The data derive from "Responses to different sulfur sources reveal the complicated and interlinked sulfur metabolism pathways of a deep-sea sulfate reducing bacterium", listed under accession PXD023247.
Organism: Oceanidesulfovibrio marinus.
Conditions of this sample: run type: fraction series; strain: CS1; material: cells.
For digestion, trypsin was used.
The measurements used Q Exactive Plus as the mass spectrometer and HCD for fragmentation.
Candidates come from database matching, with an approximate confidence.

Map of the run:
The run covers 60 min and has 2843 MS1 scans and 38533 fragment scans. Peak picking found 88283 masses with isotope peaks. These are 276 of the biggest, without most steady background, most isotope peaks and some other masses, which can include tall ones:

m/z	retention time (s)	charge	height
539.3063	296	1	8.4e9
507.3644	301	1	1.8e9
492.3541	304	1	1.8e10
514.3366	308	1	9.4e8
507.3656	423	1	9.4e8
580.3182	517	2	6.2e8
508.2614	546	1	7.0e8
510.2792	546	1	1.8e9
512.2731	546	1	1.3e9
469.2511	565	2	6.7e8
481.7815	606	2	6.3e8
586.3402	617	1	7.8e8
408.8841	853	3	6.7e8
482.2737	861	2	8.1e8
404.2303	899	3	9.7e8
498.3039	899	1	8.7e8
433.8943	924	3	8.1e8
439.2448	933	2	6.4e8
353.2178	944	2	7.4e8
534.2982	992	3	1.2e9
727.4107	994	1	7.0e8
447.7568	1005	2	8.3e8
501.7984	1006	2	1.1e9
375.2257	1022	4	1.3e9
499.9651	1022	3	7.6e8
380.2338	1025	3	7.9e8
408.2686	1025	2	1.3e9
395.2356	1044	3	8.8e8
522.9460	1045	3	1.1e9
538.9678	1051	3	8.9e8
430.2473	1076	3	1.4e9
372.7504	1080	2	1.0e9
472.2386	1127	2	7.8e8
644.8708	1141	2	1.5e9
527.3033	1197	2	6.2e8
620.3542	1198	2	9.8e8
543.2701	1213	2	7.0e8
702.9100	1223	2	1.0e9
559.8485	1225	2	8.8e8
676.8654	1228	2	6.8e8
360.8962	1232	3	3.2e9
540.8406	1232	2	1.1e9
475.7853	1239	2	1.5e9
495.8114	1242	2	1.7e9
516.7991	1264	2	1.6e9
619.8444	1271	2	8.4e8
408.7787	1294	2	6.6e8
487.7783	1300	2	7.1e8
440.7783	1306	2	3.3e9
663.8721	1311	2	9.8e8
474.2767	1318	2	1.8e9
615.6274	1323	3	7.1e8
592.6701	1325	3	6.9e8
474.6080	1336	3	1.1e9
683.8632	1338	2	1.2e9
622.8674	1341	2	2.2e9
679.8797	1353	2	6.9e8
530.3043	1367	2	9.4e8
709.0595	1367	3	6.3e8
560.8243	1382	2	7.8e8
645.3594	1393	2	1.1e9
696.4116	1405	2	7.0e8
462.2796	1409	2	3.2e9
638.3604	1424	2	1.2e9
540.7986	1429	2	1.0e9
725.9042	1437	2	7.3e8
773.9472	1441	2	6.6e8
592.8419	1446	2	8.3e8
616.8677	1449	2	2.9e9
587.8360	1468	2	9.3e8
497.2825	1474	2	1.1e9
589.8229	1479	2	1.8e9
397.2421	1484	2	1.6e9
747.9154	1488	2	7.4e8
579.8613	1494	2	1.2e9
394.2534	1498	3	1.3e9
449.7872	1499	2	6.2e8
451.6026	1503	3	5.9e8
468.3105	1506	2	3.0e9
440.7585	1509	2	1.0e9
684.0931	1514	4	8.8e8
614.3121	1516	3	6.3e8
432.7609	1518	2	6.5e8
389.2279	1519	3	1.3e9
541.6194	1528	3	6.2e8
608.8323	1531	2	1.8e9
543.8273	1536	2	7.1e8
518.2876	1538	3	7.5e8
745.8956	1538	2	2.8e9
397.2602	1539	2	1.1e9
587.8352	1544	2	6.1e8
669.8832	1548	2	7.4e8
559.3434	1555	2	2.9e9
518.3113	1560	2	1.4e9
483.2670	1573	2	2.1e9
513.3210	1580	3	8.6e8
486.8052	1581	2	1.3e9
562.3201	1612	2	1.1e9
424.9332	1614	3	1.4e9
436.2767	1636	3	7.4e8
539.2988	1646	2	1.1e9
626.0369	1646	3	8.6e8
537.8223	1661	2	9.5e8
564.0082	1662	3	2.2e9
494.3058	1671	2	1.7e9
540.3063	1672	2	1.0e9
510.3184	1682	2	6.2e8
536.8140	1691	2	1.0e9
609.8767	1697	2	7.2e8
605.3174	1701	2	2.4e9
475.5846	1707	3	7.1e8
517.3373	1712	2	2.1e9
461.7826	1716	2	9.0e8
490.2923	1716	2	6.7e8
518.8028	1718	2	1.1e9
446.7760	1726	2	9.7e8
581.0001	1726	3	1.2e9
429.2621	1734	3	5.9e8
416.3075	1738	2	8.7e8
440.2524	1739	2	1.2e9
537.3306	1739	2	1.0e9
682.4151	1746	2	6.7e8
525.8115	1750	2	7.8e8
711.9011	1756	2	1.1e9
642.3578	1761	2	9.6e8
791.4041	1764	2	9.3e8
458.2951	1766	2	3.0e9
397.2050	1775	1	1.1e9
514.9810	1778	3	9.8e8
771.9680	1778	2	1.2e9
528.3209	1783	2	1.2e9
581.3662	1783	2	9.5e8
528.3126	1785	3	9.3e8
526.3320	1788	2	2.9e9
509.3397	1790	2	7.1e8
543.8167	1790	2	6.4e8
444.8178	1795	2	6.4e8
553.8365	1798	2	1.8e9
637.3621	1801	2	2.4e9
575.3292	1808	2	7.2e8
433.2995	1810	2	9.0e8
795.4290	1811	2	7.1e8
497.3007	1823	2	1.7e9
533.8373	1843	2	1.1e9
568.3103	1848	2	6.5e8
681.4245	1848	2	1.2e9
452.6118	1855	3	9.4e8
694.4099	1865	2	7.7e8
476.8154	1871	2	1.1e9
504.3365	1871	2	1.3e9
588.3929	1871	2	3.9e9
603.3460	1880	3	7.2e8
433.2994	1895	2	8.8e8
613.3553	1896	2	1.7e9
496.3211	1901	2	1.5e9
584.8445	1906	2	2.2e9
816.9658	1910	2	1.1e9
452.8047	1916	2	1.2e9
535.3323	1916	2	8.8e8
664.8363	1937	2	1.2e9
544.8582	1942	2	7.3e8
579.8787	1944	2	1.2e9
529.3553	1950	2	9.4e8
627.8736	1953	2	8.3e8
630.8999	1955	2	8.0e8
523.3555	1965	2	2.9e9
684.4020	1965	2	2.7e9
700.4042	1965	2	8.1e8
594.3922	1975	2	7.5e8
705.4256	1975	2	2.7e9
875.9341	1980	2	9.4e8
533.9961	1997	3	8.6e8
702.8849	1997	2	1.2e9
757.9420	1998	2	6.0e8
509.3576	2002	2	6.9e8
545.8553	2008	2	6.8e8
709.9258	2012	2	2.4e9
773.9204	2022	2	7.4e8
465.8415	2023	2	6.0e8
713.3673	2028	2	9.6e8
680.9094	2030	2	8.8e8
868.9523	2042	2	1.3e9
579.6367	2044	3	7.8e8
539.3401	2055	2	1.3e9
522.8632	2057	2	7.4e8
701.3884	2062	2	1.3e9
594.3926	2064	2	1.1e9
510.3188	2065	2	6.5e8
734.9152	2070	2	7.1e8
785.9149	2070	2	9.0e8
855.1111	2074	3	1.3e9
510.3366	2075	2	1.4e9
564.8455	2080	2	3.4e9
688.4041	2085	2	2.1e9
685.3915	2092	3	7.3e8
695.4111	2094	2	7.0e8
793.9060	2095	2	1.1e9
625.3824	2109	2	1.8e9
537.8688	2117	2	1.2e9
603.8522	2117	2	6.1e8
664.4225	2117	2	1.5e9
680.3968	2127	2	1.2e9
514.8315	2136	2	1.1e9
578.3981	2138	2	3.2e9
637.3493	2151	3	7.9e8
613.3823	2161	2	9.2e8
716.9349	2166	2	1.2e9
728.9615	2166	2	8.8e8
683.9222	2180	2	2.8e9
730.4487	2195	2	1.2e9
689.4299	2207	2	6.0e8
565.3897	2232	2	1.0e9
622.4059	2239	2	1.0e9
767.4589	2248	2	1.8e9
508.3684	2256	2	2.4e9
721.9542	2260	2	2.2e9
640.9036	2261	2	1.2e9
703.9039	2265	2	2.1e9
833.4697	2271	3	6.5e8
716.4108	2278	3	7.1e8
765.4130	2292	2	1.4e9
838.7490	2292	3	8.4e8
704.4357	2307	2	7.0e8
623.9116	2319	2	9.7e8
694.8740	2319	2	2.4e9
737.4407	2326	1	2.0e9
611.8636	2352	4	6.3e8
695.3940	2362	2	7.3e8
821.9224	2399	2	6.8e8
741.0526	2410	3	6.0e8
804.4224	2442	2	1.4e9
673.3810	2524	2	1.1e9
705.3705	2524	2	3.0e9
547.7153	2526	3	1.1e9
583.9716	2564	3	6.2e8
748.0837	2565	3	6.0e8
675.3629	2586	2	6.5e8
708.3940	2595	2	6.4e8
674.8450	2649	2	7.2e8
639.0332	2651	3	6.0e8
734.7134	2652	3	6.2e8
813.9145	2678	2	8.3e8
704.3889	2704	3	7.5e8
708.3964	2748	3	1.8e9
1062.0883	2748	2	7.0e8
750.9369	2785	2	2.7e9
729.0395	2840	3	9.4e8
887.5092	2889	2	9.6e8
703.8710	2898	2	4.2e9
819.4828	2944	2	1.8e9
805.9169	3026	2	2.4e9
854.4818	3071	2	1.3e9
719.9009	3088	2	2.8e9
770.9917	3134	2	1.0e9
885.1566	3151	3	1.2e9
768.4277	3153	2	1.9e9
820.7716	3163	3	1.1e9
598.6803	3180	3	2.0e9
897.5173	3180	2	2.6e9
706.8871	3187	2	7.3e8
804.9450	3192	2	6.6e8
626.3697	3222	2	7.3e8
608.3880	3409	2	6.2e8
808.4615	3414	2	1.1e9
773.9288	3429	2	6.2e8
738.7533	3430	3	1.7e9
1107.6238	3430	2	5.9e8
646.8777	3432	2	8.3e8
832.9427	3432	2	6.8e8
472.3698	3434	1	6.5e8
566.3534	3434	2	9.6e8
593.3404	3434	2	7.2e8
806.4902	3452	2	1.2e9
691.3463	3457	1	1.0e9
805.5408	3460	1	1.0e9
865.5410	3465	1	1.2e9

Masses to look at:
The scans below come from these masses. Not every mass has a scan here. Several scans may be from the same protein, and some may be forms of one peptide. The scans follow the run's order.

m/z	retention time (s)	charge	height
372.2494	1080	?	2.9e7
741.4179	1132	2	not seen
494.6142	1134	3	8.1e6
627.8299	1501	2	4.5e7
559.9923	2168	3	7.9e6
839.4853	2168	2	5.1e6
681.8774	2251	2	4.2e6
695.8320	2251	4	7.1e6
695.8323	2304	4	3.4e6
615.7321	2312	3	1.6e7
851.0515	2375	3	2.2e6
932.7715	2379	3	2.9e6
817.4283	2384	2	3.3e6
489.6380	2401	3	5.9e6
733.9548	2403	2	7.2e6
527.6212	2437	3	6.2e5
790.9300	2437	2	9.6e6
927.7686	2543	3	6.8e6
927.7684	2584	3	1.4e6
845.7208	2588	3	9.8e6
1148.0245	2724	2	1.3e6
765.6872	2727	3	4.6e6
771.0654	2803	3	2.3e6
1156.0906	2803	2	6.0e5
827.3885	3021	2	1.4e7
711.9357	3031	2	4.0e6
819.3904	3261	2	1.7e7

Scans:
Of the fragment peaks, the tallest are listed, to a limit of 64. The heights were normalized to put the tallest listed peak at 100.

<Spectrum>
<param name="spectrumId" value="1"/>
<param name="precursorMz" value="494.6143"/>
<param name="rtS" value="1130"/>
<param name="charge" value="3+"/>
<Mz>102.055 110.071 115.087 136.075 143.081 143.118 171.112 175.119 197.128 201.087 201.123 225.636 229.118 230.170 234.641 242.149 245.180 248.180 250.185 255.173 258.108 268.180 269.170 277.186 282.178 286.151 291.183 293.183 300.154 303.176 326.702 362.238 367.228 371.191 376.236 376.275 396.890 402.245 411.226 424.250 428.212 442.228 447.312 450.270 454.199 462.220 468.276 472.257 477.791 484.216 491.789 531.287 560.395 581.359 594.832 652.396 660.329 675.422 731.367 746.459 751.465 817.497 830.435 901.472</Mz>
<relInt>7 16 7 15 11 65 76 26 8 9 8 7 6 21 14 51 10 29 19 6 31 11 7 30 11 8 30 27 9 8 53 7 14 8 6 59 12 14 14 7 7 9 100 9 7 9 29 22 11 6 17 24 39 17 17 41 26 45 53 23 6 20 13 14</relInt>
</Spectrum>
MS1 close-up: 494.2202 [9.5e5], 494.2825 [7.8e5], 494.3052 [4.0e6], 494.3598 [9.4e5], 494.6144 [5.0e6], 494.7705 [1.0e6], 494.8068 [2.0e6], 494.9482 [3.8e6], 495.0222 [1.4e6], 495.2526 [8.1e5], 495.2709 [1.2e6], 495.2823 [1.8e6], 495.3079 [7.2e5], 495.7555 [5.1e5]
Best match: (tmt)-HTLAVAEEVQR (0.99)
Source protein: HAMP domain-containing protein (E8L03_06465, A0ABX6NE57)
Annotation:
mz,ion
175.119,y1
303.176,y2
402.245,y3
531.287,y4
660.329,y5
731.367,y6
830.435,y7
901.472,y8
367.228,b1
468.276,b2
234.641,b2++
581.359,b3
291.183,b3++
652.396,b4
326.702,b4++
751.465,b5
376.236,b5++
286.151,y2-NH3
225.636,b2-H2O++
282.178,b3-H2O++
242.149,internal-AVA
300.154,internal-VAE
371.191,internal-AVAE
102.055,imm(E)
110.071,imm(H)
230.170,cleaved tag

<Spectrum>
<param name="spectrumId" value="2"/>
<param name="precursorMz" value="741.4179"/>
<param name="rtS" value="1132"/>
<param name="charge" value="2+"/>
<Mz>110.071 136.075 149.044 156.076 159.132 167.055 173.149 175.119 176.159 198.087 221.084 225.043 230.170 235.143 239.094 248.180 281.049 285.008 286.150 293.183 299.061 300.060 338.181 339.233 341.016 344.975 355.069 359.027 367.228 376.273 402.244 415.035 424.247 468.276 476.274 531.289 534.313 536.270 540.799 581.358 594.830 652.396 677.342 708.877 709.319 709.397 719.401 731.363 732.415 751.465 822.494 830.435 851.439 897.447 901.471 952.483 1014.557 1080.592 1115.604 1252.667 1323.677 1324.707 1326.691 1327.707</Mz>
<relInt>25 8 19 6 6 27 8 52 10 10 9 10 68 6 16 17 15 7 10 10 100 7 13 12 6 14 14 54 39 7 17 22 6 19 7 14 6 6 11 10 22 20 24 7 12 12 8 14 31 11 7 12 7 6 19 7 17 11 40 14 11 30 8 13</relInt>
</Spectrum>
The same neutral mass as scan 1, at another charge and at about the same time. Shared peaks include scan 1's b4, b5, y1, y3, y4, y6, y7 and y8.
Best match: (tmt)-HTLAVAEEVQR (0.99)
Source protein: HAMP domain-containing protein (E8L03_06465, A0ABX6NE57)
Annotation:
mz,ion
175.119,y1
402.244,y3
531.289,y4
731.363,y6
830.435,y7
901.471,y8
1014.557,y9
1115.604,y10
367.228,b1
468.276,b2
581.358,b3
652.396,b4
751.465,b5
822.494,b6
476.274,b7++
1080.592,b8
540.799,b8++
286.150,y2-NH3
339.233,a1
732.415,precursor-H2O++
110.071,imm(H)
230.170,cleaved tag

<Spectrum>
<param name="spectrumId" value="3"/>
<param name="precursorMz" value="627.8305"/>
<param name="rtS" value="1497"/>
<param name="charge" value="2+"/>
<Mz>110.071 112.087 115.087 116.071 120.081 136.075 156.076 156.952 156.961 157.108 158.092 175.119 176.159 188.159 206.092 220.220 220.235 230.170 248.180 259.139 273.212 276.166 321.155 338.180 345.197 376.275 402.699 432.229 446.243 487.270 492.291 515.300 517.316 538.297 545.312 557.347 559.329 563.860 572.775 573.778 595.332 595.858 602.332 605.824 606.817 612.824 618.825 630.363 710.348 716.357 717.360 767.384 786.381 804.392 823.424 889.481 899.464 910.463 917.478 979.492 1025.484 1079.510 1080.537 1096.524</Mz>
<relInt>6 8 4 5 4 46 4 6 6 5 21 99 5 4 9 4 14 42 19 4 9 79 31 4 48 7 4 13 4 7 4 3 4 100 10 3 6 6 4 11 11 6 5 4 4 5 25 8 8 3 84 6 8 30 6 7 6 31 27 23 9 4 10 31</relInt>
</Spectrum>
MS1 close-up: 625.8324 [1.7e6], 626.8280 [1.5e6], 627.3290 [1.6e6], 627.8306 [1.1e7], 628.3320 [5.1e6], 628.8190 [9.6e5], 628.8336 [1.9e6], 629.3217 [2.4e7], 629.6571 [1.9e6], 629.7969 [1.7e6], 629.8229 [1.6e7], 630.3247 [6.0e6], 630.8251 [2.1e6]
Best match: (tmt)-DSIGDSLYR (0.99)
Source protein: Tetratricopeptide repeat protein (E8L03_02395, A0ABX6NB79)
Annotation:
mz,ion
175.119,y1
338.180,y2
538.297,y4
710.348,y6
823.424,y7
910.463,y8
345.197,b1
432.229,b2
545.312,b3
602.332,b4
717.360,b5
804.392,b6
917.478,b7
1080.537,b8
157.108,y1-H2O
158.092,y1-NH3
321.155,y2-NH3
786.381,b6-H2O
899.464,b7-H2O
517.316,a3
889.481,a7
618.825,precursor-H2O++
112.087,imm(R-NH3)
136.075,imm(Y)
230.170,cleaved tag

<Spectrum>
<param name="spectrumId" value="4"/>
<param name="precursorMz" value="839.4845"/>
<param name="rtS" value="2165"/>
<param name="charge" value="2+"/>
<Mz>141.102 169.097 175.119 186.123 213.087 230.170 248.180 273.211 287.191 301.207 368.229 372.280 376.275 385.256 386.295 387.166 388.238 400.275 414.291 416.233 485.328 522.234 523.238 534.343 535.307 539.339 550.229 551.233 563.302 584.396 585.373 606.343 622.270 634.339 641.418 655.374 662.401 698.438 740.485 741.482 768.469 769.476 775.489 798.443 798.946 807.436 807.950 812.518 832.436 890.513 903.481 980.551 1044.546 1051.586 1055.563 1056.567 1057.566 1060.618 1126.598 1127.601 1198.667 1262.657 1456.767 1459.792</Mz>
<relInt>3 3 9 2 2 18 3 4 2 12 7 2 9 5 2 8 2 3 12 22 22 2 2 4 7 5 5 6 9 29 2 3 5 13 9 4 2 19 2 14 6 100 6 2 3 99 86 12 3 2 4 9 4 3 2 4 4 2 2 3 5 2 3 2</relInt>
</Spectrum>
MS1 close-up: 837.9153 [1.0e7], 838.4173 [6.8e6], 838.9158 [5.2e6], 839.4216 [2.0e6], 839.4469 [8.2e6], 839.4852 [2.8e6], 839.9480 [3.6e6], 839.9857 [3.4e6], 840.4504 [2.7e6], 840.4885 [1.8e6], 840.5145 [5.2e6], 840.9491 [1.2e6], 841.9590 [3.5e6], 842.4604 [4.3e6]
Best match: (tmt)-GLM(ox)AGIDLQGTK(tmt) (0.90)
Source protein: Twin-arginine translocation pathway signal protein (E8L03_08860, A0ABX6NEK2)
Annotation:
mz,ion
376.275,y1
534.343,y3
662.401,y4
775.489,y5
890.513,y6
1060.618,y8
287.191,b1
400.275,b2
903.481,b7
1127.601,b9-NH3
372.280,a2
230.170,cleaved tag

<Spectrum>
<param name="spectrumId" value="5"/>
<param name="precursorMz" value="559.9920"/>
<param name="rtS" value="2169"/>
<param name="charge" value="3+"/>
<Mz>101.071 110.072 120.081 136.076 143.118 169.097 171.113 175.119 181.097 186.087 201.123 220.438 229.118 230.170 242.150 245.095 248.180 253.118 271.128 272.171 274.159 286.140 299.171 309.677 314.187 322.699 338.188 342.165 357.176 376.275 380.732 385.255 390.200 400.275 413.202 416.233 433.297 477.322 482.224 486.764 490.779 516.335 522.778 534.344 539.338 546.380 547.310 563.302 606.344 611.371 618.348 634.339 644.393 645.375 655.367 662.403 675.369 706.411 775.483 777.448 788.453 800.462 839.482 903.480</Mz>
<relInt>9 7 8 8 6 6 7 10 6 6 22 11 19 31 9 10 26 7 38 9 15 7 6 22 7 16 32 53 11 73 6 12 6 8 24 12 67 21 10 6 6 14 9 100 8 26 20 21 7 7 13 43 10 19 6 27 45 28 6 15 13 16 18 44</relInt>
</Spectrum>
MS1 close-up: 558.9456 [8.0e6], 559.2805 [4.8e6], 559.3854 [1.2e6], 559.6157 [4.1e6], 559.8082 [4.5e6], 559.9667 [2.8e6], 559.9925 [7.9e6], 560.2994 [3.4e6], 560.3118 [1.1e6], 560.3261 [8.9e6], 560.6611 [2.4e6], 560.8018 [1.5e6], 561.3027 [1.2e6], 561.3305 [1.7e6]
Same neutral mass as scan 4, at another charge and at about the same time. The peaks in common include that scan's b2, b7, y1, y3, y4 and y5.
Best match: (tmt)-GLM(ox)AGIDLQGTK(tmt) (0.99)
Source protein: Twin-arginine translocation pathway signal protein (E8L03_08860, A0ABX6NEK2)
Annotation:
mz,ion
376.275,y1
477.322,y2
534.344,y3
662.403,y4
775.483,y5
400.275,b2
547.310,b3
618.348,b4
675.369,b5
788.453,b6
903.480,b7
516.335,y3-H2O
644.393,y4-H2O
645.375,y4-NH3
322.699,y4-H2O++
611.371,b5-CH4SO
839.482,precursor++
242.150,internal-AGI
286.140,internal-GID
299.171,internal-LQG
357.176,internal-DLQ
101.071,imm(Q)
230.170,cleaved tag

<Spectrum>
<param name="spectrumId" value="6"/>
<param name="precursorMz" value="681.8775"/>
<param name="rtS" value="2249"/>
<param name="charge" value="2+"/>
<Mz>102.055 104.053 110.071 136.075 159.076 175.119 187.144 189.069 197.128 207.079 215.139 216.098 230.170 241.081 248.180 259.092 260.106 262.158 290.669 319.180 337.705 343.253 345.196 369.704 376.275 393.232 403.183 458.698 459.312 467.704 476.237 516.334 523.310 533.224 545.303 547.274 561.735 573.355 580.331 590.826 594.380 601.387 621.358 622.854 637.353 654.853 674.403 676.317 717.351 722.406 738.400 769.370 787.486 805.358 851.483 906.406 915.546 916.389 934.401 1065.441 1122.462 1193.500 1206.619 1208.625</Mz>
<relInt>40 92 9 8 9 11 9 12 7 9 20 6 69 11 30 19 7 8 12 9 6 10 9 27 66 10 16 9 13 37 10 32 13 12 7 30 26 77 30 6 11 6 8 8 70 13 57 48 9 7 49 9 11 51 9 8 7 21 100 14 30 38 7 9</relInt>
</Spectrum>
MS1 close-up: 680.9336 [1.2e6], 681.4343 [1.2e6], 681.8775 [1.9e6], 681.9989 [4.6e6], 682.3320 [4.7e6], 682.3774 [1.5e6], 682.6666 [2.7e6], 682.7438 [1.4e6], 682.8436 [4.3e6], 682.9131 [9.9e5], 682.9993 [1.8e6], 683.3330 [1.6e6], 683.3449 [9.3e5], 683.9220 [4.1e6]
Best match: no confident match

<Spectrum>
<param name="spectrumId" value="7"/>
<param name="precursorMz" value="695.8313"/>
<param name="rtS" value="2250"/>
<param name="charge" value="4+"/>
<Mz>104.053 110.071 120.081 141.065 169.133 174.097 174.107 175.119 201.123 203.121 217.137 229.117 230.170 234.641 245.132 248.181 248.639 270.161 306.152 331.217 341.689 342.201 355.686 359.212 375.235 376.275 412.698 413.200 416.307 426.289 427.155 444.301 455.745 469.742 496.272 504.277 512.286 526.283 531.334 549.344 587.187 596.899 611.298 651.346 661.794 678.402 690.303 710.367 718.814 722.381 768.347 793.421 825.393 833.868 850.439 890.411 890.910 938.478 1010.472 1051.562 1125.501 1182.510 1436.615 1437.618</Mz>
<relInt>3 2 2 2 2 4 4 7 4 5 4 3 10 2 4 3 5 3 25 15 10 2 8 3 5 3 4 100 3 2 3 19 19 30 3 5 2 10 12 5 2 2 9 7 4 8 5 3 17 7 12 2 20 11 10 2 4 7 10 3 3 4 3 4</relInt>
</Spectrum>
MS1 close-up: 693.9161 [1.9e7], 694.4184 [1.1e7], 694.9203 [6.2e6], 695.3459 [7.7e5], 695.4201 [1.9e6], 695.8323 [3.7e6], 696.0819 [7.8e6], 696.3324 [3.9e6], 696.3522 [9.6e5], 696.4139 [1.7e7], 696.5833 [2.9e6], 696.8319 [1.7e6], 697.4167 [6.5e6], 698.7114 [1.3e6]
Best match: (tmt)-EHDVDILM(ox)VGGGMGNC(cam)GAAFETVR (0.50); or (tmt)-EHDVDILMVGGGM(ox)GNC(cam)GAAFETVR (0.50)
Source protein: Adenylyl-sulfate reductase subunit alpha (DQK91_00230, A0A6P1ZPA3)
Annotation (top candidate):
mz,ion
175.119,y1
375.235,y3
504.277,y4
651.346,y5
722.381,y6
793.421,y7
850.439,y8
1010.472,y9
359.212,b1
496.272,b2
248.639,b2++
611.298,b3
306.152,b3++
710.367,b4
355.686,b4++
825.393,b5
413.200,b5++
938.478,b6
469.742,b6++
1051.562,b7
526.283,b7++
331.217,a1
201.123,internal-TV
229.117,internal-DI
342.201,internal-DIL
104.053,imm(M)
110.071,imm(H)
120.081,imm(F)
230.170,cleaved tag

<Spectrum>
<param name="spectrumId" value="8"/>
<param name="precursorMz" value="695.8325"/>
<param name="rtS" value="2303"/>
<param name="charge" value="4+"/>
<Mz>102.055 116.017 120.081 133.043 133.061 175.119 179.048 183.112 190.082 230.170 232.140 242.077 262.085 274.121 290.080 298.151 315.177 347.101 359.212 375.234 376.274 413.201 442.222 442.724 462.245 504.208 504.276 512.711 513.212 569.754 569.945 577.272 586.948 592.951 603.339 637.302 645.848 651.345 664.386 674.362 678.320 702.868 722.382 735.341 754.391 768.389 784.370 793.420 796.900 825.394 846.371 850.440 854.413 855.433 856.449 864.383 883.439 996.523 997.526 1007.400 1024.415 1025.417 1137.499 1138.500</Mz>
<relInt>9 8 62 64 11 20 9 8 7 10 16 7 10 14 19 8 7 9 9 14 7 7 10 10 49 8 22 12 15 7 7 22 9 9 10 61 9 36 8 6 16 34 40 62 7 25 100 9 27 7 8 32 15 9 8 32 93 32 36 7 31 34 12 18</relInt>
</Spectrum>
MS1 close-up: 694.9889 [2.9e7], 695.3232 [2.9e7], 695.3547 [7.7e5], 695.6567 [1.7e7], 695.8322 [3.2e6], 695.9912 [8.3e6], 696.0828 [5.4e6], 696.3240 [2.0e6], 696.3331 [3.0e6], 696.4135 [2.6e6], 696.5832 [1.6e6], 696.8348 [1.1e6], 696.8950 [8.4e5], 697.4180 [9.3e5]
Best match: (tmt)-EHDVDILMVGGGM(ox)GNC(cam)GAAFETVR (0.45); or (tmt)-EHDVDILM(ox)VGGGMGNC(cam)GAAFETVR (0.45)
Source protein: Adenylyl-sulfate reductase subunit alpha (DQK91_00230, A0A6P1ZPA3)
Annotation (top candidate):
mz,ion
175.119,y1
375.234,y3
504.276,y4
651.345,y5
722.382,y6
793.420,y7
850.440,y8
359.212,b1
825.394,b5
413.201,b5++
102.055,imm(E)
120.081,imm(F)
133.043,imm(C(cam))
230.170,cleaved tag

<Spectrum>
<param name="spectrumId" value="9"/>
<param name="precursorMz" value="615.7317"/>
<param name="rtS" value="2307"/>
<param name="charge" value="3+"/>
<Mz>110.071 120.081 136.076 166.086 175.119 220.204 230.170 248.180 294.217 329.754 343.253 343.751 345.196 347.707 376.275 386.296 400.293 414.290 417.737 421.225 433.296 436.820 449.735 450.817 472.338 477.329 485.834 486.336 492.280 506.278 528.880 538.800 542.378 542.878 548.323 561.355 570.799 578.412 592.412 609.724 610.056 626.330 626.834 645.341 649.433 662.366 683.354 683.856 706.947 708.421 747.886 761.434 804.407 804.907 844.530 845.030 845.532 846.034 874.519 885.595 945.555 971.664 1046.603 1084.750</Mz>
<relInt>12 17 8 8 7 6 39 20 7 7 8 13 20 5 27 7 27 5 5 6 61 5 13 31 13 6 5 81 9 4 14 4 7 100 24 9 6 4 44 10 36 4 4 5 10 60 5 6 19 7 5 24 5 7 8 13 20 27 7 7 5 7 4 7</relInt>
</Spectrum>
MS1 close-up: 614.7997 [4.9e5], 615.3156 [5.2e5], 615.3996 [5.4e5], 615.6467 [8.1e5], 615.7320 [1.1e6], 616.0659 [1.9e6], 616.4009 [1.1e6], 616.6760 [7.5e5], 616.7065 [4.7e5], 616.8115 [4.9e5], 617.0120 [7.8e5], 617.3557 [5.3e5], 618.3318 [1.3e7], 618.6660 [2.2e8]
Best match: (tmt)-K(tmt)VLTALVNDGK(tmt) (0.99)
Source protein: Dissimilatory sulfite reductase-asociated protein DsvD (DQK91_03405, A0A6P1ZJF5)
Annotation:
mz,ion
376.275,y1
433.296,y2
548.323,y3
662.366,y4
761.434,y5
874.519,y6
945.555,y7
1046.603,y8
294.217,b1++
343.751,b2++
400.293,b3++
450.817,b4++
971.664,b5
486.336,b5++
1084.750,b6
542.878,b6++
592.412,b7++
649.433,b8++
706.947,b9++
645.341,y4-NH3
477.329,b5-H2O++
609.724,precursor-H2O+++
610.056,precursor-NH3+++
230.170,cleaved tag

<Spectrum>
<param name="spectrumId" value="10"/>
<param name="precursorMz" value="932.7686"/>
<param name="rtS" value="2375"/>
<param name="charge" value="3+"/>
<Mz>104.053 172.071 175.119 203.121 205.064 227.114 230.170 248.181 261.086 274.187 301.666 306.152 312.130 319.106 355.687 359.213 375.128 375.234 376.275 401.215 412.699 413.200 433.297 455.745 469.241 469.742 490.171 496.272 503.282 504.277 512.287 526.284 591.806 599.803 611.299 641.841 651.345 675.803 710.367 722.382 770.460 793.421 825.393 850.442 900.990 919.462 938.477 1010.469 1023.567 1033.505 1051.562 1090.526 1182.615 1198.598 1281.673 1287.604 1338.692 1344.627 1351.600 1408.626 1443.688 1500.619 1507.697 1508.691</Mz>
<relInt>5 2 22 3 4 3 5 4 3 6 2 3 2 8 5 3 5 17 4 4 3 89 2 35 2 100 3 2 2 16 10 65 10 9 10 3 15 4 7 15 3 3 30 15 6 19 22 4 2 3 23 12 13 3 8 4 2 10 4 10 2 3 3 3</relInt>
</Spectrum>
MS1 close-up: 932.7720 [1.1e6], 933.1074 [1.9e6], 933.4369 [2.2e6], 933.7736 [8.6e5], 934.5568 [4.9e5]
Best match: (tmt)-EHDVDILM(ox)VGGGM(ox)GNC(cam)GAAFETVR (0.99)
Source protein: Adenylyl-sulfate reductase subunit alpha (DQK91_00230, A0A6P1ZPA3)
Annotation:
mz,ion
175.119,y1
274.187,y2
375.234,y3
504.277,y4
651.345,y5
722.382,y6
793.421,y7
850.442,y8
1010.469,y9
359.213,b1
496.272,b2
611.299,b3
306.152,b3++
710.367,b4
355.687,b4++
825.393,b5
413.200,b5++
938.477,b6
469.742,b6++
1051.562,b7
526.284,b7++
1198.598,b8
599.803,b8++
1023.567,a7
172.071,internal-GN
205.064,internal-GM(ox)
319.106,internal-M(ox)GN
104.053,imm(M)
230.170,cleaved tag

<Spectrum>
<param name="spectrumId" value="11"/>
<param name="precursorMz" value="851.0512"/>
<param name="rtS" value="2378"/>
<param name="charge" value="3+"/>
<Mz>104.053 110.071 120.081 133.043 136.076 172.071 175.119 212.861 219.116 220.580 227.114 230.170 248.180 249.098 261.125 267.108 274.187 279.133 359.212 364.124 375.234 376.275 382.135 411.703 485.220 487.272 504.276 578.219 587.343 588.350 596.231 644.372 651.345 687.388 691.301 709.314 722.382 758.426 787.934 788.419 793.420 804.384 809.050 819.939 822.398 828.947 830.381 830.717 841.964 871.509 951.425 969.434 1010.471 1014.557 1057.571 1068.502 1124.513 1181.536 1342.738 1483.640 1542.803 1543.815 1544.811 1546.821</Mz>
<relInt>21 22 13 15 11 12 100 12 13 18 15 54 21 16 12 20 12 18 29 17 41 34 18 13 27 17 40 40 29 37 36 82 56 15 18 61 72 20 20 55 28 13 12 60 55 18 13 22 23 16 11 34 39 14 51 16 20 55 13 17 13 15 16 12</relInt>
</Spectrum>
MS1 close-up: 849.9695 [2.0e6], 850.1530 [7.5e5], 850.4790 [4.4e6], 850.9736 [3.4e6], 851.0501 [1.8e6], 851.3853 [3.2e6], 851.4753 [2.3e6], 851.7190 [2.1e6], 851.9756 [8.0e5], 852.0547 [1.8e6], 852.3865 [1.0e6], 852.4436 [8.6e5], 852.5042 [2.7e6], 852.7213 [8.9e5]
Against scan 10, the neutral mass is about 245.15 Da lighter. The peaks in common include scan 10's y1, y2, y3, y4, y5, y6, y7 and y9.
Best match: EHDVDILM(ox)VGGGMGNC(cam)GAAFETVR (0.99)
Source protein: Adenylyl-sulfate reductase subunit alpha (DQK91_00230, A0A6P1ZPA3)
Annotation:
mz,ion
175.119,y1
274.187,y2
375.234,y3
504.276,y4
651.345,y5
722.382,y6
793.420,y7
1010.471,y9
1124.513,y10
1181.536,y11
1483.640,y15
267.108,b2
382.135,b3
596.231,b5
709.314,b6
822.398,b7
411.703,b7++
969.434,b8
485.220,b8++
1068.502,b9
249.098,b2-H2O
364.124,b3-H2O
578.219,b5-H2O
691.301,b6-H2O
804.384,b7-H2O
951.425,b8-H2O
172.071,internal-GN
261.125,internal-LM(ox)
104.053,imm(M)
110.071,imm(H)
120.081,imm(F)
133.043,imm(C(cam))

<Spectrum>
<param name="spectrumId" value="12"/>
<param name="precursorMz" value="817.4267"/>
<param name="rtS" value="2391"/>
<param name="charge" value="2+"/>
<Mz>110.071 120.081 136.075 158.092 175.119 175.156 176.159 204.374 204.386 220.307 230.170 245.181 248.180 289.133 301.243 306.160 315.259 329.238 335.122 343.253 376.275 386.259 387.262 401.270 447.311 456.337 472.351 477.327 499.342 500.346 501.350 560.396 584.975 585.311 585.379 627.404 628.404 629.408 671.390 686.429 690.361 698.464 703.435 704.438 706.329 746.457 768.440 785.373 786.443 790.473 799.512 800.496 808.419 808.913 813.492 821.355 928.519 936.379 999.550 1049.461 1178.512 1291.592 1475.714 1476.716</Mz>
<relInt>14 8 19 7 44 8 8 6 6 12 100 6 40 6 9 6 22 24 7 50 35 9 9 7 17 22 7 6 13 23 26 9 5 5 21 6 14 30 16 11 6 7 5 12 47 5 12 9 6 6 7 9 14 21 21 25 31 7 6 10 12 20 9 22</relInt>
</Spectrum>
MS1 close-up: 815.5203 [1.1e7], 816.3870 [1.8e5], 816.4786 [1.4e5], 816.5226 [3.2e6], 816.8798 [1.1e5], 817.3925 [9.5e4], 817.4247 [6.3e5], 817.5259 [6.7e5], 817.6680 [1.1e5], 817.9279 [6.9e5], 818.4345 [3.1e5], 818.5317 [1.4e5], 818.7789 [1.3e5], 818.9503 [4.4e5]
Best match: (tmt)-LLELDDANNTMR (0.99)
Source protein: HAMP domain-containing protein (E8L03_06465, A0ABX6NE57)
Annotation:
mz,ion
175.119,y1
306.160,y2
706.329,y6
821.355,y7
936.379,y8
1049.461,y9
1178.512,y10
1291.592,y11
343.253,b1
456.337,b2
585.379,b3
698.464,b4
813.492,b5
928.519,b6
999.550,b7
158.092,y1-NH3
289.133,y2-NH3
315.259,a1
808.419,precursor-H2O++
808.913,precursor-NH3++
230.170,cleaved tag

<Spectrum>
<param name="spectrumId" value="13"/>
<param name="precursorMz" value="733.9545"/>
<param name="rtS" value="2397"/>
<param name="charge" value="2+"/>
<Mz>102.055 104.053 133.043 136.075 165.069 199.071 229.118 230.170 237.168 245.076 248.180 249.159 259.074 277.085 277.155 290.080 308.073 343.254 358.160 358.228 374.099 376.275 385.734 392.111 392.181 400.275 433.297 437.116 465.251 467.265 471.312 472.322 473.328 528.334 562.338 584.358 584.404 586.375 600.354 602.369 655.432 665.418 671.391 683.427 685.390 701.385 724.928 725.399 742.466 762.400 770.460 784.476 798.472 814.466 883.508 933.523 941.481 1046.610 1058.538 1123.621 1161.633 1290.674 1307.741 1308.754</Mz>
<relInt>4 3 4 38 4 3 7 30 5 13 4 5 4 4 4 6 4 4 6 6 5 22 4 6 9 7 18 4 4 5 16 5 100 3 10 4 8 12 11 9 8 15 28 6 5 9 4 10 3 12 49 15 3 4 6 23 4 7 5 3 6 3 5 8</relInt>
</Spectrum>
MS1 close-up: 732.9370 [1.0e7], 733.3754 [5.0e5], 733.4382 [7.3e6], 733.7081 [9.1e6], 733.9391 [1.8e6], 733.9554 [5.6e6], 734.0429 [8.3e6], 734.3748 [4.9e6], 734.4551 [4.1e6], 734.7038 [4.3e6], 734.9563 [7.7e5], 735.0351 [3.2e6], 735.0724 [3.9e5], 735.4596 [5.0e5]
Best match: (tmt)-GLALAEPE(-h2o)VK(tmt) (0.85)
Source protein: Adenylyl-sulfate reductase subunit alpha (DQK91_00230, A0A6P1ZPA3)
Annotation:
mz,ion
376.275,y1
586.375,y3
683.427,y4
883.508,y6
400.275,b2
471.312,b3
655.432,b5
784.476,b6
665.418,y4-H2O
102.055,imm(E)
230.170,cleaved tag

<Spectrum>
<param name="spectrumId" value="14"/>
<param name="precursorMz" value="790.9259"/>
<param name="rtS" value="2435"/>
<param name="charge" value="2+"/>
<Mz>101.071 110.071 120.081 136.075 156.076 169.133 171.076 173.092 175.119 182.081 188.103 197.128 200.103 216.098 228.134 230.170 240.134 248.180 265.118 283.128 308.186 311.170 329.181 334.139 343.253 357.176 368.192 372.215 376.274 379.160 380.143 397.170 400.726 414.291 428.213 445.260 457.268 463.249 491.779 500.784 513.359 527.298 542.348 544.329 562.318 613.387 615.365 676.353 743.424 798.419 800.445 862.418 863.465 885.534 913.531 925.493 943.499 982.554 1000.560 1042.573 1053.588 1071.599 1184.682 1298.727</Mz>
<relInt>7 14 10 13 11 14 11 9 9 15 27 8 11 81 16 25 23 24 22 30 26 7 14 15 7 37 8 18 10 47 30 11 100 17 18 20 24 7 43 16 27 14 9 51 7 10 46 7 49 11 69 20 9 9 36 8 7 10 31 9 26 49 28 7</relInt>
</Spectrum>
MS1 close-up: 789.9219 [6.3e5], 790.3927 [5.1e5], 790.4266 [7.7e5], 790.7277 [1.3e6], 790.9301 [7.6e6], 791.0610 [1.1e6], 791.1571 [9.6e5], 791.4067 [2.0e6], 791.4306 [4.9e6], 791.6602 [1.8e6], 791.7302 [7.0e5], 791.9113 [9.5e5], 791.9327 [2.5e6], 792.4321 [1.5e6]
Best match: (tmt)-SGAVAQGLSAINTY (0.99)
Source protein: Adenylyl-sulfate reductase subunit alpha (DQK91_00230, A0A6P1ZPA3)
Annotation:
mz,ion
182.081,y1
283.128,y2
397.170,y3
445.260,b3
544.329,b4
615.365,b5
743.424,b6
800.445,b7
913.531,b8
1000.560,b9
1071.599,b10
1184.682,b11
1298.727,b12
265.118,y2-H2O
379.160,y3-H2O
380.143,y3-NH3
982.554,b9-H2O
1053.588,b10-H2O
885.534,a8
188.103,internal-NT-CO
200.103,internal-AQ
216.098,internal-NT
228.134,internal-IN
311.170,internal-INT-H2O
329.181,internal-INT
101.071,imm(Q)
136.075,imm(Y)
230.170,cleaved tag

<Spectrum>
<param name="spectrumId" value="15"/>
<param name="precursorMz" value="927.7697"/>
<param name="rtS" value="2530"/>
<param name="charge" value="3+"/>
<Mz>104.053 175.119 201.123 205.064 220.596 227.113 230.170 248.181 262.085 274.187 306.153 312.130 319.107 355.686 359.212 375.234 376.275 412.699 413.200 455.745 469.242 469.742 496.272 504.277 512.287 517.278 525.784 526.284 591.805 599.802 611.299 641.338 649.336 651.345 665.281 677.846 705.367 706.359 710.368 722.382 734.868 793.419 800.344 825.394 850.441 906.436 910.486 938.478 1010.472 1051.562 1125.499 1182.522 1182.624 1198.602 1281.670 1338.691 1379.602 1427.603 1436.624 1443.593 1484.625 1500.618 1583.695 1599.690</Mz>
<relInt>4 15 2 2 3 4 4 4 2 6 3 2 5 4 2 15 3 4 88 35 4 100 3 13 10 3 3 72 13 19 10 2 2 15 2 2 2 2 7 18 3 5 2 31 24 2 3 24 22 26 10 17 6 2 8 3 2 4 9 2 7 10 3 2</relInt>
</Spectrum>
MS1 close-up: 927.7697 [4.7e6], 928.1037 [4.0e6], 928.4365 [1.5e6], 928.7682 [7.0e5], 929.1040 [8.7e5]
Compared with scan 10, the neutral mass is about 15.00 Da lighter. Recurring here: scan 10's y2, y3, y4, y5, y6, y7, y8 and y9.
Best match: (tmt)-EHDVDILM(ox)VGGGMGN(deam)C(cam)GAAFETVR (0.90); or (tmt)-EHDVDILMVGGGM(ox)GN(deam)C(cam)GAAFETVR (0.10)
Source protein: Adenylyl-sulfate reductase subunit alpha (DQK91_00230, A0A6P1ZPA3)
Annotation (top candidate):
mz,ion
175.119,y1
274.187,y2
375.234,y3
504.277,y4
651.345,y5
722.382,y6
793.419,y7
850.441,y8
1010.472,y9
1125.499,y10
1182.522,y11
1427.603,y14
1484.625,y15
1583.695,y16
359.212,b1
496.272,b2
611.299,b3
306.153,b3++
710.368,b4
355.686,b4++
825.394,b5
413.200,b5++
938.478,b6
469.742,b6++
1051.562,b7
526.284,b7++
1198.602,b8
599.802,b8++
649.336,b9++
677.846,b10++
706.359,b11++
734.868,b12++
517.278,b7-H2O++
910.486,a6
906.436,precursor-CH4SO+++
201.123,internal-TV
104.053,imm(M)
230.170,cleaved tag

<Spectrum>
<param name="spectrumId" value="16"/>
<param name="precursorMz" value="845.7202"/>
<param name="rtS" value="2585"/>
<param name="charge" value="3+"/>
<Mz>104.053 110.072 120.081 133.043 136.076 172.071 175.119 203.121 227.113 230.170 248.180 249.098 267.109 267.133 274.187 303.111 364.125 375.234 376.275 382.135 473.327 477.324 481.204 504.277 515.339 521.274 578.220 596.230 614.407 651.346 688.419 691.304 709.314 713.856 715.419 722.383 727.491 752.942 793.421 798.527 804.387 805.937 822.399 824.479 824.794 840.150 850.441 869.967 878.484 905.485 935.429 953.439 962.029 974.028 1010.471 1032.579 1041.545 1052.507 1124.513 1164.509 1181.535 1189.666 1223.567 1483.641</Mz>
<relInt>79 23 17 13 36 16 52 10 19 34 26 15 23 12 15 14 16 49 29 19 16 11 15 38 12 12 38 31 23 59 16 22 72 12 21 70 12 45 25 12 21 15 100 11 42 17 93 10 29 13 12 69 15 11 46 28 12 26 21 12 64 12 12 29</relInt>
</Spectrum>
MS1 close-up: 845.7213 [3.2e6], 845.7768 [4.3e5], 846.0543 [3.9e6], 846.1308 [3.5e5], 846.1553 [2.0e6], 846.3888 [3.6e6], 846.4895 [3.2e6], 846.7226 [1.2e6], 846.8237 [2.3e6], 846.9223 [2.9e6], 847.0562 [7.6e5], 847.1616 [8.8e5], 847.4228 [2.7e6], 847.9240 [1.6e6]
Compared with scan 11, the neutral mass is about 15.99 Da lighter. The peaks in common include that scan's y4, y5, y6, y7, y9, y10, y11 and y15. Moved by the same mass: that scan's b8 to 953.439, b9 to 1052.507.
Best match: EHDVDILMVGGGMGNC(cam)GAAFETVR (0.99)
Source protein: Adenylyl-sulfate reductase subunit alpha (DQK91_00230, A0A6P1ZPA3)
Annotation:
mz,ion
175.119,y1
274.187,y2
375.234,y3
504.277,y4
651.346,y5
722.383,y6
793.421,y7
850.441,y8
1010.471,y9
1124.513,y10
1181.535,y11
1483.641,y15
267.109,b2
382.135,b3
481.204,b4
596.230,b5
709.314,b6
822.399,b7
953.439,b8
1052.507,b9
1223.567,b12
1164.509,y11-NH3
249.098,b2-H2O
364.125,b3-H2O
578.220,b5-H2O
691.304,b6-H2O
804.387,b7-H2O
935.429,b8-H2O
172.071,internal-GN
303.111,internal-MGN
104.053,imm(M)
110.072,imm(H)
120.081,imm(F)
133.043,imm(C(cam))

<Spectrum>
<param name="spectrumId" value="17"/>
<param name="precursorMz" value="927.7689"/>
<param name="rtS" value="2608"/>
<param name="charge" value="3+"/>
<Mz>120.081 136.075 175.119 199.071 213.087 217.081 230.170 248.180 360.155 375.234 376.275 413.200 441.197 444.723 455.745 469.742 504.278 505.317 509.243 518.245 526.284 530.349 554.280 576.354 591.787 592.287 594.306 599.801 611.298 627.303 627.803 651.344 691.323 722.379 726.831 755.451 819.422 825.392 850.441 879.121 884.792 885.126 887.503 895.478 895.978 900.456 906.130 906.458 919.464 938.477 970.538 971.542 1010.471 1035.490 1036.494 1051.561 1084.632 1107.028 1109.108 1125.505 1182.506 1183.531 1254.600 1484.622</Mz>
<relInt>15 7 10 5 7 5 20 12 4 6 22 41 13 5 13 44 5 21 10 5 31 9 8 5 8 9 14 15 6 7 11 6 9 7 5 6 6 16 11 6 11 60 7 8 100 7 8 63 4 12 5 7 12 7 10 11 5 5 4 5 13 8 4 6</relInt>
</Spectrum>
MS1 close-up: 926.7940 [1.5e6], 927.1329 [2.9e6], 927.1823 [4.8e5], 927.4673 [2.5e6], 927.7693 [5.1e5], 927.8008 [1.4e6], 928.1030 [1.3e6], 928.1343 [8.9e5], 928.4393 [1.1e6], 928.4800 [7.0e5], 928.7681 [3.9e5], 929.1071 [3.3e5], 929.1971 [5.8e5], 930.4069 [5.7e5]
Same precursor as scan 15. Recurring here: that scan's y3, y4, y5, y6, y8, y9, y10 and y15.
Best match: (tmt)-EHDVDILM(ox)VGGGMGN(deam)C(cam)GAAFETVR (0.98)
Source protein: Adenylyl-sulfate reductase subunit alpha (DQK91_00230, A0A6P1ZPA3)
Annotation:
mz,ion
175.119,y1
375.234,y3
504.278,y4
651.344,y5
722.379,y6
850.441,y8
1010.471,y9
1125.505,y10
1484.622,y15
611.298,b3
825.392,b5
413.200,b5++
938.477,b6
469.742,b6++
1051.561,b7
526.284,b7++
599.801,b8++
120.081,imm(F)
230.170,cleaved tag

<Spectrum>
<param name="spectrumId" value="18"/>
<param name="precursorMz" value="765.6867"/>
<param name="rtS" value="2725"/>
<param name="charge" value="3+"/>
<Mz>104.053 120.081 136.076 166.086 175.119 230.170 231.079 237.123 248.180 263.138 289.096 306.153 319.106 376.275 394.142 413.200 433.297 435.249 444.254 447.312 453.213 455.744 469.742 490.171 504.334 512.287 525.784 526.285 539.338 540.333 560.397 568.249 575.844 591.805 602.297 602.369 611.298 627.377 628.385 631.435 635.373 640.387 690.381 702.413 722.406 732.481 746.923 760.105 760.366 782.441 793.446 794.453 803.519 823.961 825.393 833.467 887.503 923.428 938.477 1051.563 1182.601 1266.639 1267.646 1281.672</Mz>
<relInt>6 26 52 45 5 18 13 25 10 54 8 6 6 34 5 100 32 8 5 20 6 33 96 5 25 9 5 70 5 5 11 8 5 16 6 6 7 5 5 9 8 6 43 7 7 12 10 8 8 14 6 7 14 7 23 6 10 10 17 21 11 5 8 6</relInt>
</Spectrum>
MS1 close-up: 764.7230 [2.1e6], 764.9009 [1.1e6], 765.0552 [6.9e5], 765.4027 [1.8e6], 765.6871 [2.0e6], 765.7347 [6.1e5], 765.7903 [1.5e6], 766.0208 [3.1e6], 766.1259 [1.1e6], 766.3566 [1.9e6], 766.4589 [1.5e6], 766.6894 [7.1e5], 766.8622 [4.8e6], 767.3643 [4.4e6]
Compared with scan 10, this peptide measures about 501.25 Da lighter. Shared peaks include that scan's b3, b3++, b5, b5++, b6, b6++, b7 and b7++.
Best match: (tmt)-EHDVDILMVGGGM(ox)GNC(cam)GAAF (0.90)
Source protein: Adenylyl-sulfate reductase subunit alpha (DQK91_00230, A0A6P1ZPA3)
Annotation:
mz,ion
166.086,y1
237.123,y2
611.298,b3
306.153,b3++
825.393,b5
413.200,b5++
938.477,b6
469.742,b6++
1051.563,b7
526.285,b7++
1182.601,b8
591.805,b8++
1281.672,b9
289.096,internal-C(cam)GA
319.106,internal-M(ox)GN
104.053,imm(M)
120.081,imm(F)
230.170,cleaved tag

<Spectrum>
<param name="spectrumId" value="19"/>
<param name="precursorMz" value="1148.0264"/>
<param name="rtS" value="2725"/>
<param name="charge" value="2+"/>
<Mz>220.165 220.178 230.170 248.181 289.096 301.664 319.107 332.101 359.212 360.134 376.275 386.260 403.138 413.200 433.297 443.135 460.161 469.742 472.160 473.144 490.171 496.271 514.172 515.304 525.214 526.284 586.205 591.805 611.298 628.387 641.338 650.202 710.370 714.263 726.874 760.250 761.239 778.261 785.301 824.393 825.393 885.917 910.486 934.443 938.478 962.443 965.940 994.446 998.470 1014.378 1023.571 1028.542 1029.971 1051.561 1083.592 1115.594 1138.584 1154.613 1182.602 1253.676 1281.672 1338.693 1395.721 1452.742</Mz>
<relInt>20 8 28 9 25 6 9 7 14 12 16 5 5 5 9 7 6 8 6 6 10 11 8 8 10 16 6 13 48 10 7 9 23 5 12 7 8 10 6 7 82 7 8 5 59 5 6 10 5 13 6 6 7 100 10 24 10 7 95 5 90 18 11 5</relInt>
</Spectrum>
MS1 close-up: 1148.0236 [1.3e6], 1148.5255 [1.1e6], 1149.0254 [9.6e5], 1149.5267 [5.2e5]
Same neutral mass as scan 18, at another charge and at about the same time. Shared peaks include scan 18's b3, b5, b6, b7, b8 and b9.
Best match: (tmt)-EHDVDILMVGGGM(ox)GNC(cam)GAAF (0.99)
Source protein: Adenylyl-sulfate reductase subunit alpha (DQK91_00230, A0A6P1ZPA3)
Annotation:
mz,ion
525.214,y5
1014.378,y11
359.212,b1
496.271,b2
611.298,b3
710.370,b4
825.393,b5
938.478,b6
1051.561,b7
1182.602,b8
1281.672,b9
1338.693,b10
1395.721,b11
1452.742,b12
726.874,b12++
885.917,b15++
965.940,b16++
994.446,b17++
1029.971,b18++
910.486,a6
1023.571,a7
1154.613,a8
1253.676,a9
289.096,internal-C(cam)GA
319.107,internal-M(ox)GN
332.101,internal-GNC(cam)
360.134,internal-C(cam)GAA
403.138,internal-NC(cam)GA
230.170,cleaved tag

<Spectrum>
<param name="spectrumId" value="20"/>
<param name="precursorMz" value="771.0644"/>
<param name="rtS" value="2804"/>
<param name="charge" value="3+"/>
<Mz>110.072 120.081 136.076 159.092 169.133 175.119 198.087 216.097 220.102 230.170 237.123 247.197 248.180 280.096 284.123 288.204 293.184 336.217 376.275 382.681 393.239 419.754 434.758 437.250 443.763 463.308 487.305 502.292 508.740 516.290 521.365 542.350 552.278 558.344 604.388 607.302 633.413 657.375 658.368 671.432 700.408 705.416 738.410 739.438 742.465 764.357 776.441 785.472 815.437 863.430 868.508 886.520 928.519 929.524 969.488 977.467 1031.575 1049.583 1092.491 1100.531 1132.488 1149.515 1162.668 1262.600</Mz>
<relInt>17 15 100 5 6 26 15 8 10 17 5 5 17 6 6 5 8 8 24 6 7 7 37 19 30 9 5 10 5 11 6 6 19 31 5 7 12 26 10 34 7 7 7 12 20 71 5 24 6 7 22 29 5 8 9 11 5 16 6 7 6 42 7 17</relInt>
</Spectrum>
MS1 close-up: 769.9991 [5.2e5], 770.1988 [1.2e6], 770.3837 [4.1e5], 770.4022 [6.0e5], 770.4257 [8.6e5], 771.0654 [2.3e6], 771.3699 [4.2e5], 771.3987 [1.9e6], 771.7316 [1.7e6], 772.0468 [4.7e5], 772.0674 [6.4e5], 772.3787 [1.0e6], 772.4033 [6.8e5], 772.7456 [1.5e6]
Best match: (tmt)-GLSAINTYIGDNVPDDYVR (0.99)
Source protein: Adenylyl-sulfate reductase subunit alpha (DQK91_00230, A0A6P1ZPA3)
Annotation:
mz,ion
175.119,y1
437.250,y3
552.278,y4
764.357,y6
382.681,y6++
863.430,y7
977.467,y8
1092.491,y9
1149.515,y10
1262.600,y11
487.305,b3
558.344,b4
671.432,b5
785.472,b6
886.520,b7
1049.583,b8
1162.668,b9
1132.488,y10-NH3
868.508,b7-H2O
1031.575,b8-H2O
198.087,internal-NT-H2O
216.097,internal-NT
136.076,imm(Y)
230.170,cleaved tag

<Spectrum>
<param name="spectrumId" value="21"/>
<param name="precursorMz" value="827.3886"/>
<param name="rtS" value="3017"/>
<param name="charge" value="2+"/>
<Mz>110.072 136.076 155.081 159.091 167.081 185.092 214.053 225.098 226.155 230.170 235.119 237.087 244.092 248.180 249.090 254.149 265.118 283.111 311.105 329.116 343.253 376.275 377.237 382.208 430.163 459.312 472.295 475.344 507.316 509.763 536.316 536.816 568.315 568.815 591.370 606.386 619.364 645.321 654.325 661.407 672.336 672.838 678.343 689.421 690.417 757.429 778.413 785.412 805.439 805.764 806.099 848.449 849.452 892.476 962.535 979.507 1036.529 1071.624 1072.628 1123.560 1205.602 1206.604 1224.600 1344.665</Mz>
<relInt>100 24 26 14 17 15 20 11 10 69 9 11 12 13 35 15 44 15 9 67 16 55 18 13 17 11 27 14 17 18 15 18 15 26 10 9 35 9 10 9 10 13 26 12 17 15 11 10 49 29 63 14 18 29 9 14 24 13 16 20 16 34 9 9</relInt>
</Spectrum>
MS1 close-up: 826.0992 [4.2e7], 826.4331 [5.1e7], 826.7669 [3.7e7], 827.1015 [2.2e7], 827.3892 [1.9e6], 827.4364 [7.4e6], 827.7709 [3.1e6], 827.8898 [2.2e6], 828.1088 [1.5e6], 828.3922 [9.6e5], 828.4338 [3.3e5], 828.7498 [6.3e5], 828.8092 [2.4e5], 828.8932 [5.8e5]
Best match: (tmt)-LEFWSSGSTTM(ox)Y (0.99)
Source protein: Dissimilatory sulfite reductase-asociated protein DsvD (DQK91_03405, A0A6P1ZJF5)
Annotation:
mz,ion
329.116,y2
430.163,y3
343.253,b1
472.295,b2
619.364,b3
805.439,b4
892.476,b5
979.507,b6
1036.529,b7
1123.560,b8
1224.600,b9
265.118,y2-CH4SO
311.105,y2-H2O
1206.604,b9-H2O
591.370,a3
136.076,imm(Y)
159.091,imm(W)
230.170,cleaved tag

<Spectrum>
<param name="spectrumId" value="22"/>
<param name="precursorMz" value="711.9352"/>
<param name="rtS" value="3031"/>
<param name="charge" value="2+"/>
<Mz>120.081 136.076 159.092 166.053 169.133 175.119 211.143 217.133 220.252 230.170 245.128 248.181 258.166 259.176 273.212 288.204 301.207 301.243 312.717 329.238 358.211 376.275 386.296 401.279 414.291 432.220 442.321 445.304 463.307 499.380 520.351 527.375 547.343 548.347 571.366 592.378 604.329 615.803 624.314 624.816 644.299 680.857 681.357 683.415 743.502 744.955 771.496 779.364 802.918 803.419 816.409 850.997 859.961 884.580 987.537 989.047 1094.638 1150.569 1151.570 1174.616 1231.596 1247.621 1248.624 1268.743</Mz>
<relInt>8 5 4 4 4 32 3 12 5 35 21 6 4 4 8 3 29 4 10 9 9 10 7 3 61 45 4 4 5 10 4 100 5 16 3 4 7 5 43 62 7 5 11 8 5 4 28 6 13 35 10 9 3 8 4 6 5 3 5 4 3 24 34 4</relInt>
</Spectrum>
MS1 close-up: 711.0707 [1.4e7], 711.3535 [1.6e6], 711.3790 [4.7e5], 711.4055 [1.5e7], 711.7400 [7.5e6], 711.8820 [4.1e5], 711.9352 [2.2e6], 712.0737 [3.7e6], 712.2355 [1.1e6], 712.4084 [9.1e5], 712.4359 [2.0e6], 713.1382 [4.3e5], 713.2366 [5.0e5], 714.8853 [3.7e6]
Best match: (tmt)-VIEFLESK(tmt) (0.90)
Source protein: Dissimilatory sulfite reductase-asociated protein DsvD (DQK91_03405, A0A6P1ZJF5)
Annotation:
mz,ion
376.275,y1
463.307,y2
1094.638,y7
329.238,b1
442.321,b2
571.366,b3
301.243,a1
120.081,imm(F)
230.170,cleaved tag

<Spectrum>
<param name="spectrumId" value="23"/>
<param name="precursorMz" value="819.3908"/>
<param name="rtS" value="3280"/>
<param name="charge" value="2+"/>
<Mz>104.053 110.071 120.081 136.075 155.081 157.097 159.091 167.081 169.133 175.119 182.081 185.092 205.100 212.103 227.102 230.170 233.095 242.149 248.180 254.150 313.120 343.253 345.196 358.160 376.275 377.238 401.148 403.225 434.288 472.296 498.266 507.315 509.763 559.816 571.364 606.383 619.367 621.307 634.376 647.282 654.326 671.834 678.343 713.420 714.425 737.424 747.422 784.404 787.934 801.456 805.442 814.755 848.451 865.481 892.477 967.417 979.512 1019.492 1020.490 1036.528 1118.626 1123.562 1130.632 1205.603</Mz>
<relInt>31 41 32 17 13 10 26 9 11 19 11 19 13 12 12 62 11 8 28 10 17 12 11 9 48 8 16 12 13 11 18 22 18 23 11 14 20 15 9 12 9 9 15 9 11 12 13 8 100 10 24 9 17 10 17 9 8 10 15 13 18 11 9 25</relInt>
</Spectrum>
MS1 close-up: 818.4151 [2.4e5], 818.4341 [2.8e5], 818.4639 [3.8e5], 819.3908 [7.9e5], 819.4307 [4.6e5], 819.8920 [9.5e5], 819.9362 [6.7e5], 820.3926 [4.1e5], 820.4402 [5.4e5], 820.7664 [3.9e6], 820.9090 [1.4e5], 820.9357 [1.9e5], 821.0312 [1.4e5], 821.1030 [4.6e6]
Against scan 21, the neutral mass is about 16.00 Da lighter. Recurring here: that scan's b1, b2, b3, b4, b5, b6, b7 and b8. Shifted by that mass: scan 21's y2 to 313.120.
Best match: (tmt)-LEFWSSGSTTMY (0.99)
Source protein: Dissimilatory sulfite reductase-asociated protein DsvD (DQK91_03405, A0A6P1ZJF5)
Annotation:
mz,ion
182.081,y1
313.120,y2
343.253,b1
472.296,b2
619.367,b3
805.442,b4
892.477,b5
979.512,b6
1036.528,b7
1123.562,b8
104.053,imm(M)
120.081,imm(F)
136.075,imm(Y)
159.091,imm(W)
230.170,cleaved tag

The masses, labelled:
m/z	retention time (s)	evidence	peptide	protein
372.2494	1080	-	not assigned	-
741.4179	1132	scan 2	(tmt)-HTLAVAEEVQR	HAMP domain-containing protein (A0ABX6NE57)
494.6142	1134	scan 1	(tmt)-HTLAVAEEVQR	HAMP domain-containing protein (A0ABX6NE57)
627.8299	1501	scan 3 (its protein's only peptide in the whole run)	(tmt)-DSIGDSLYR	Tetratricopeptide repeat protein (A0ABX6NB79) (rests on one peptide)
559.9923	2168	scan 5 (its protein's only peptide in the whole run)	(tmt)-GLM(ox)AGIDLQGTK(tmt)	Twin-arginine translocation pathway signal protein (A0ABX6NEK2) (rests on one peptide)
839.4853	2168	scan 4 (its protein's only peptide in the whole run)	(tmt)-GLM(ox)AGIDLQGTK(tmt)	Twin-arginine translocation pathway signal protein (A0ABX6NEK2) (rests on one peptide)
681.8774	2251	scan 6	not assigned	-
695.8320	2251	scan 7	(tmt)-EHDVDILM(ox)VGGGMGNC(cam)GAAFETVR (site uncertain)	Adenylyl-sulfate reductase subunit alpha (A0A6P1ZPA3)
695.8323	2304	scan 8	(tmt)-EHDVDILMVGGGM(ox)GNC(cam)GAAFETVR (site uncertain)	Adenylyl-sulfate reductase subunit alpha (A0A6P1ZPA3)
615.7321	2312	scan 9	(tmt)-K(tmt)VLTALVNDGK(tmt)	Dissimilatory sulfite reductase-asociated protein DsvD (A0A6P1ZJF5)
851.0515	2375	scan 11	EHDVDILM(ox)VGGGMGNC(cam)GAAFETVR	Adenylyl-sulfate reductase subunit alpha (A0A6P1ZPA3)
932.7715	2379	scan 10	(tmt)-EHDVDILM(ox)VGGGM(ox)GNC(cam)GAAFETVR	Adenylyl-sulfate reductase subunit alpha (A0A6P1ZPA3)
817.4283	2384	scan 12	(tmt)-LLELDDANNTMR	HAMP domain-containing protein (A0ABX6NE57)
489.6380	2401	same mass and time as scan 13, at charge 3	(tmt)-GLALAEPE(-h2o)VK(tmt)	Adenylyl-sulfate reductase subunit alpha (A0A6P1ZPA3)
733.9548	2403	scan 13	(tmt)-GLALAEPE(-h2o)VK(tmt)	Adenylyl-sulfate reductase subunit alpha (A0A6P1ZPA3)
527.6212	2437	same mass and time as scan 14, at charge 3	(tmt)-SGAVAQGLSAINTY	Adenylyl-sulfate reductase subunit alpha (A0A6P1ZPA3)
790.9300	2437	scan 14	(tmt)-SGAVAQGLSAINTY	Adenylyl-sulfate reductase subunit alpha (A0A6P1ZPA3)
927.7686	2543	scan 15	(tmt)-EHDVDILM(ox)VGGGMGN(deam)C(cam)GAAFETVR (site uncertain)	Adenylyl-sulfate reductase subunit alpha (A0A6P1ZPA3)
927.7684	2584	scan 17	(tmt)-EHDVDILM(ox)VGGGMGN(deam)C(cam)GAAFETVR	Adenylyl-sulfate reductase subunit alpha (A0A6P1ZPA3)
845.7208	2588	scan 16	EHDVDILMVGGGMGNC(cam)GAAFETVR	Adenylyl-sulfate reductase subunit alpha (A0A6P1ZPA3)
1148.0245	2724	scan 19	(tmt)-EHDVDILMVGGGM(ox)GNC(cam)GAAF	Adenylyl-sulfate reductase subunit alpha (A0A6P1ZPA3)
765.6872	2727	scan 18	(tmt)-EHDVDILMVGGGM(ox)GNC(cam)GAAF	Adenylyl-sulfate reductase subunit alpha (A0A6P1ZPA3)
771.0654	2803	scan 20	(tmt)-GLSAINTYIGDNVPDDYVR	Adenylyl-sulfate reductase subunit alpha (A0A6P1ZPA3)
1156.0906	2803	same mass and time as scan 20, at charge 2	(tmt)-GLSAINTYIGDNVPDDYVR	Adenylyl-sulfate reductase subunit alpha (A0A6P1ZPA3)
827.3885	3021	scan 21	(tmt)-LEFWSSGSTTM(ox)Y	Dissimilatory sulfite reductase-asociated protein DsvD (A0A6P1ZJF5)
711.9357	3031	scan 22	(tmt)-VIEFLESK(tmt)	Dissimilatory sulfite reductase-asociated protein DsvD (A0A6P1ZJF5)
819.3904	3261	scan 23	(tmt)-LEFWSSGSTTMY	Dissimilatory sulfite reductase-asociated protein DsvD (A0A6P1ZJF5)

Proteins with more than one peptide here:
- Scans 1, 2 and 12: 2 peptides of HAMP domain-containing protein (E8L03_06465, A0ABX6NE57). These scans cover residues 479-489 and 596-607 of its 725 residues.
- Scans 7, 8, 10, 11, 13, 14, 15, 16, 17, 18, 19 and 20: 5 peptides of Adenylyl-sulfate reductase subunit alpha (DQK91_00230, A0A6P1ZPA3). These scans cover residues 12-45 and 67-91 of its 664 residues.
- Scans 9, 21, 22 and 23: 3 peptides of Dissimilatory sulfite reductase-asociated protein DsvD (DQK91_03405, A0A6P1ZJF5). These scans cover residues 8-15 and 40-62 of its 73 residues.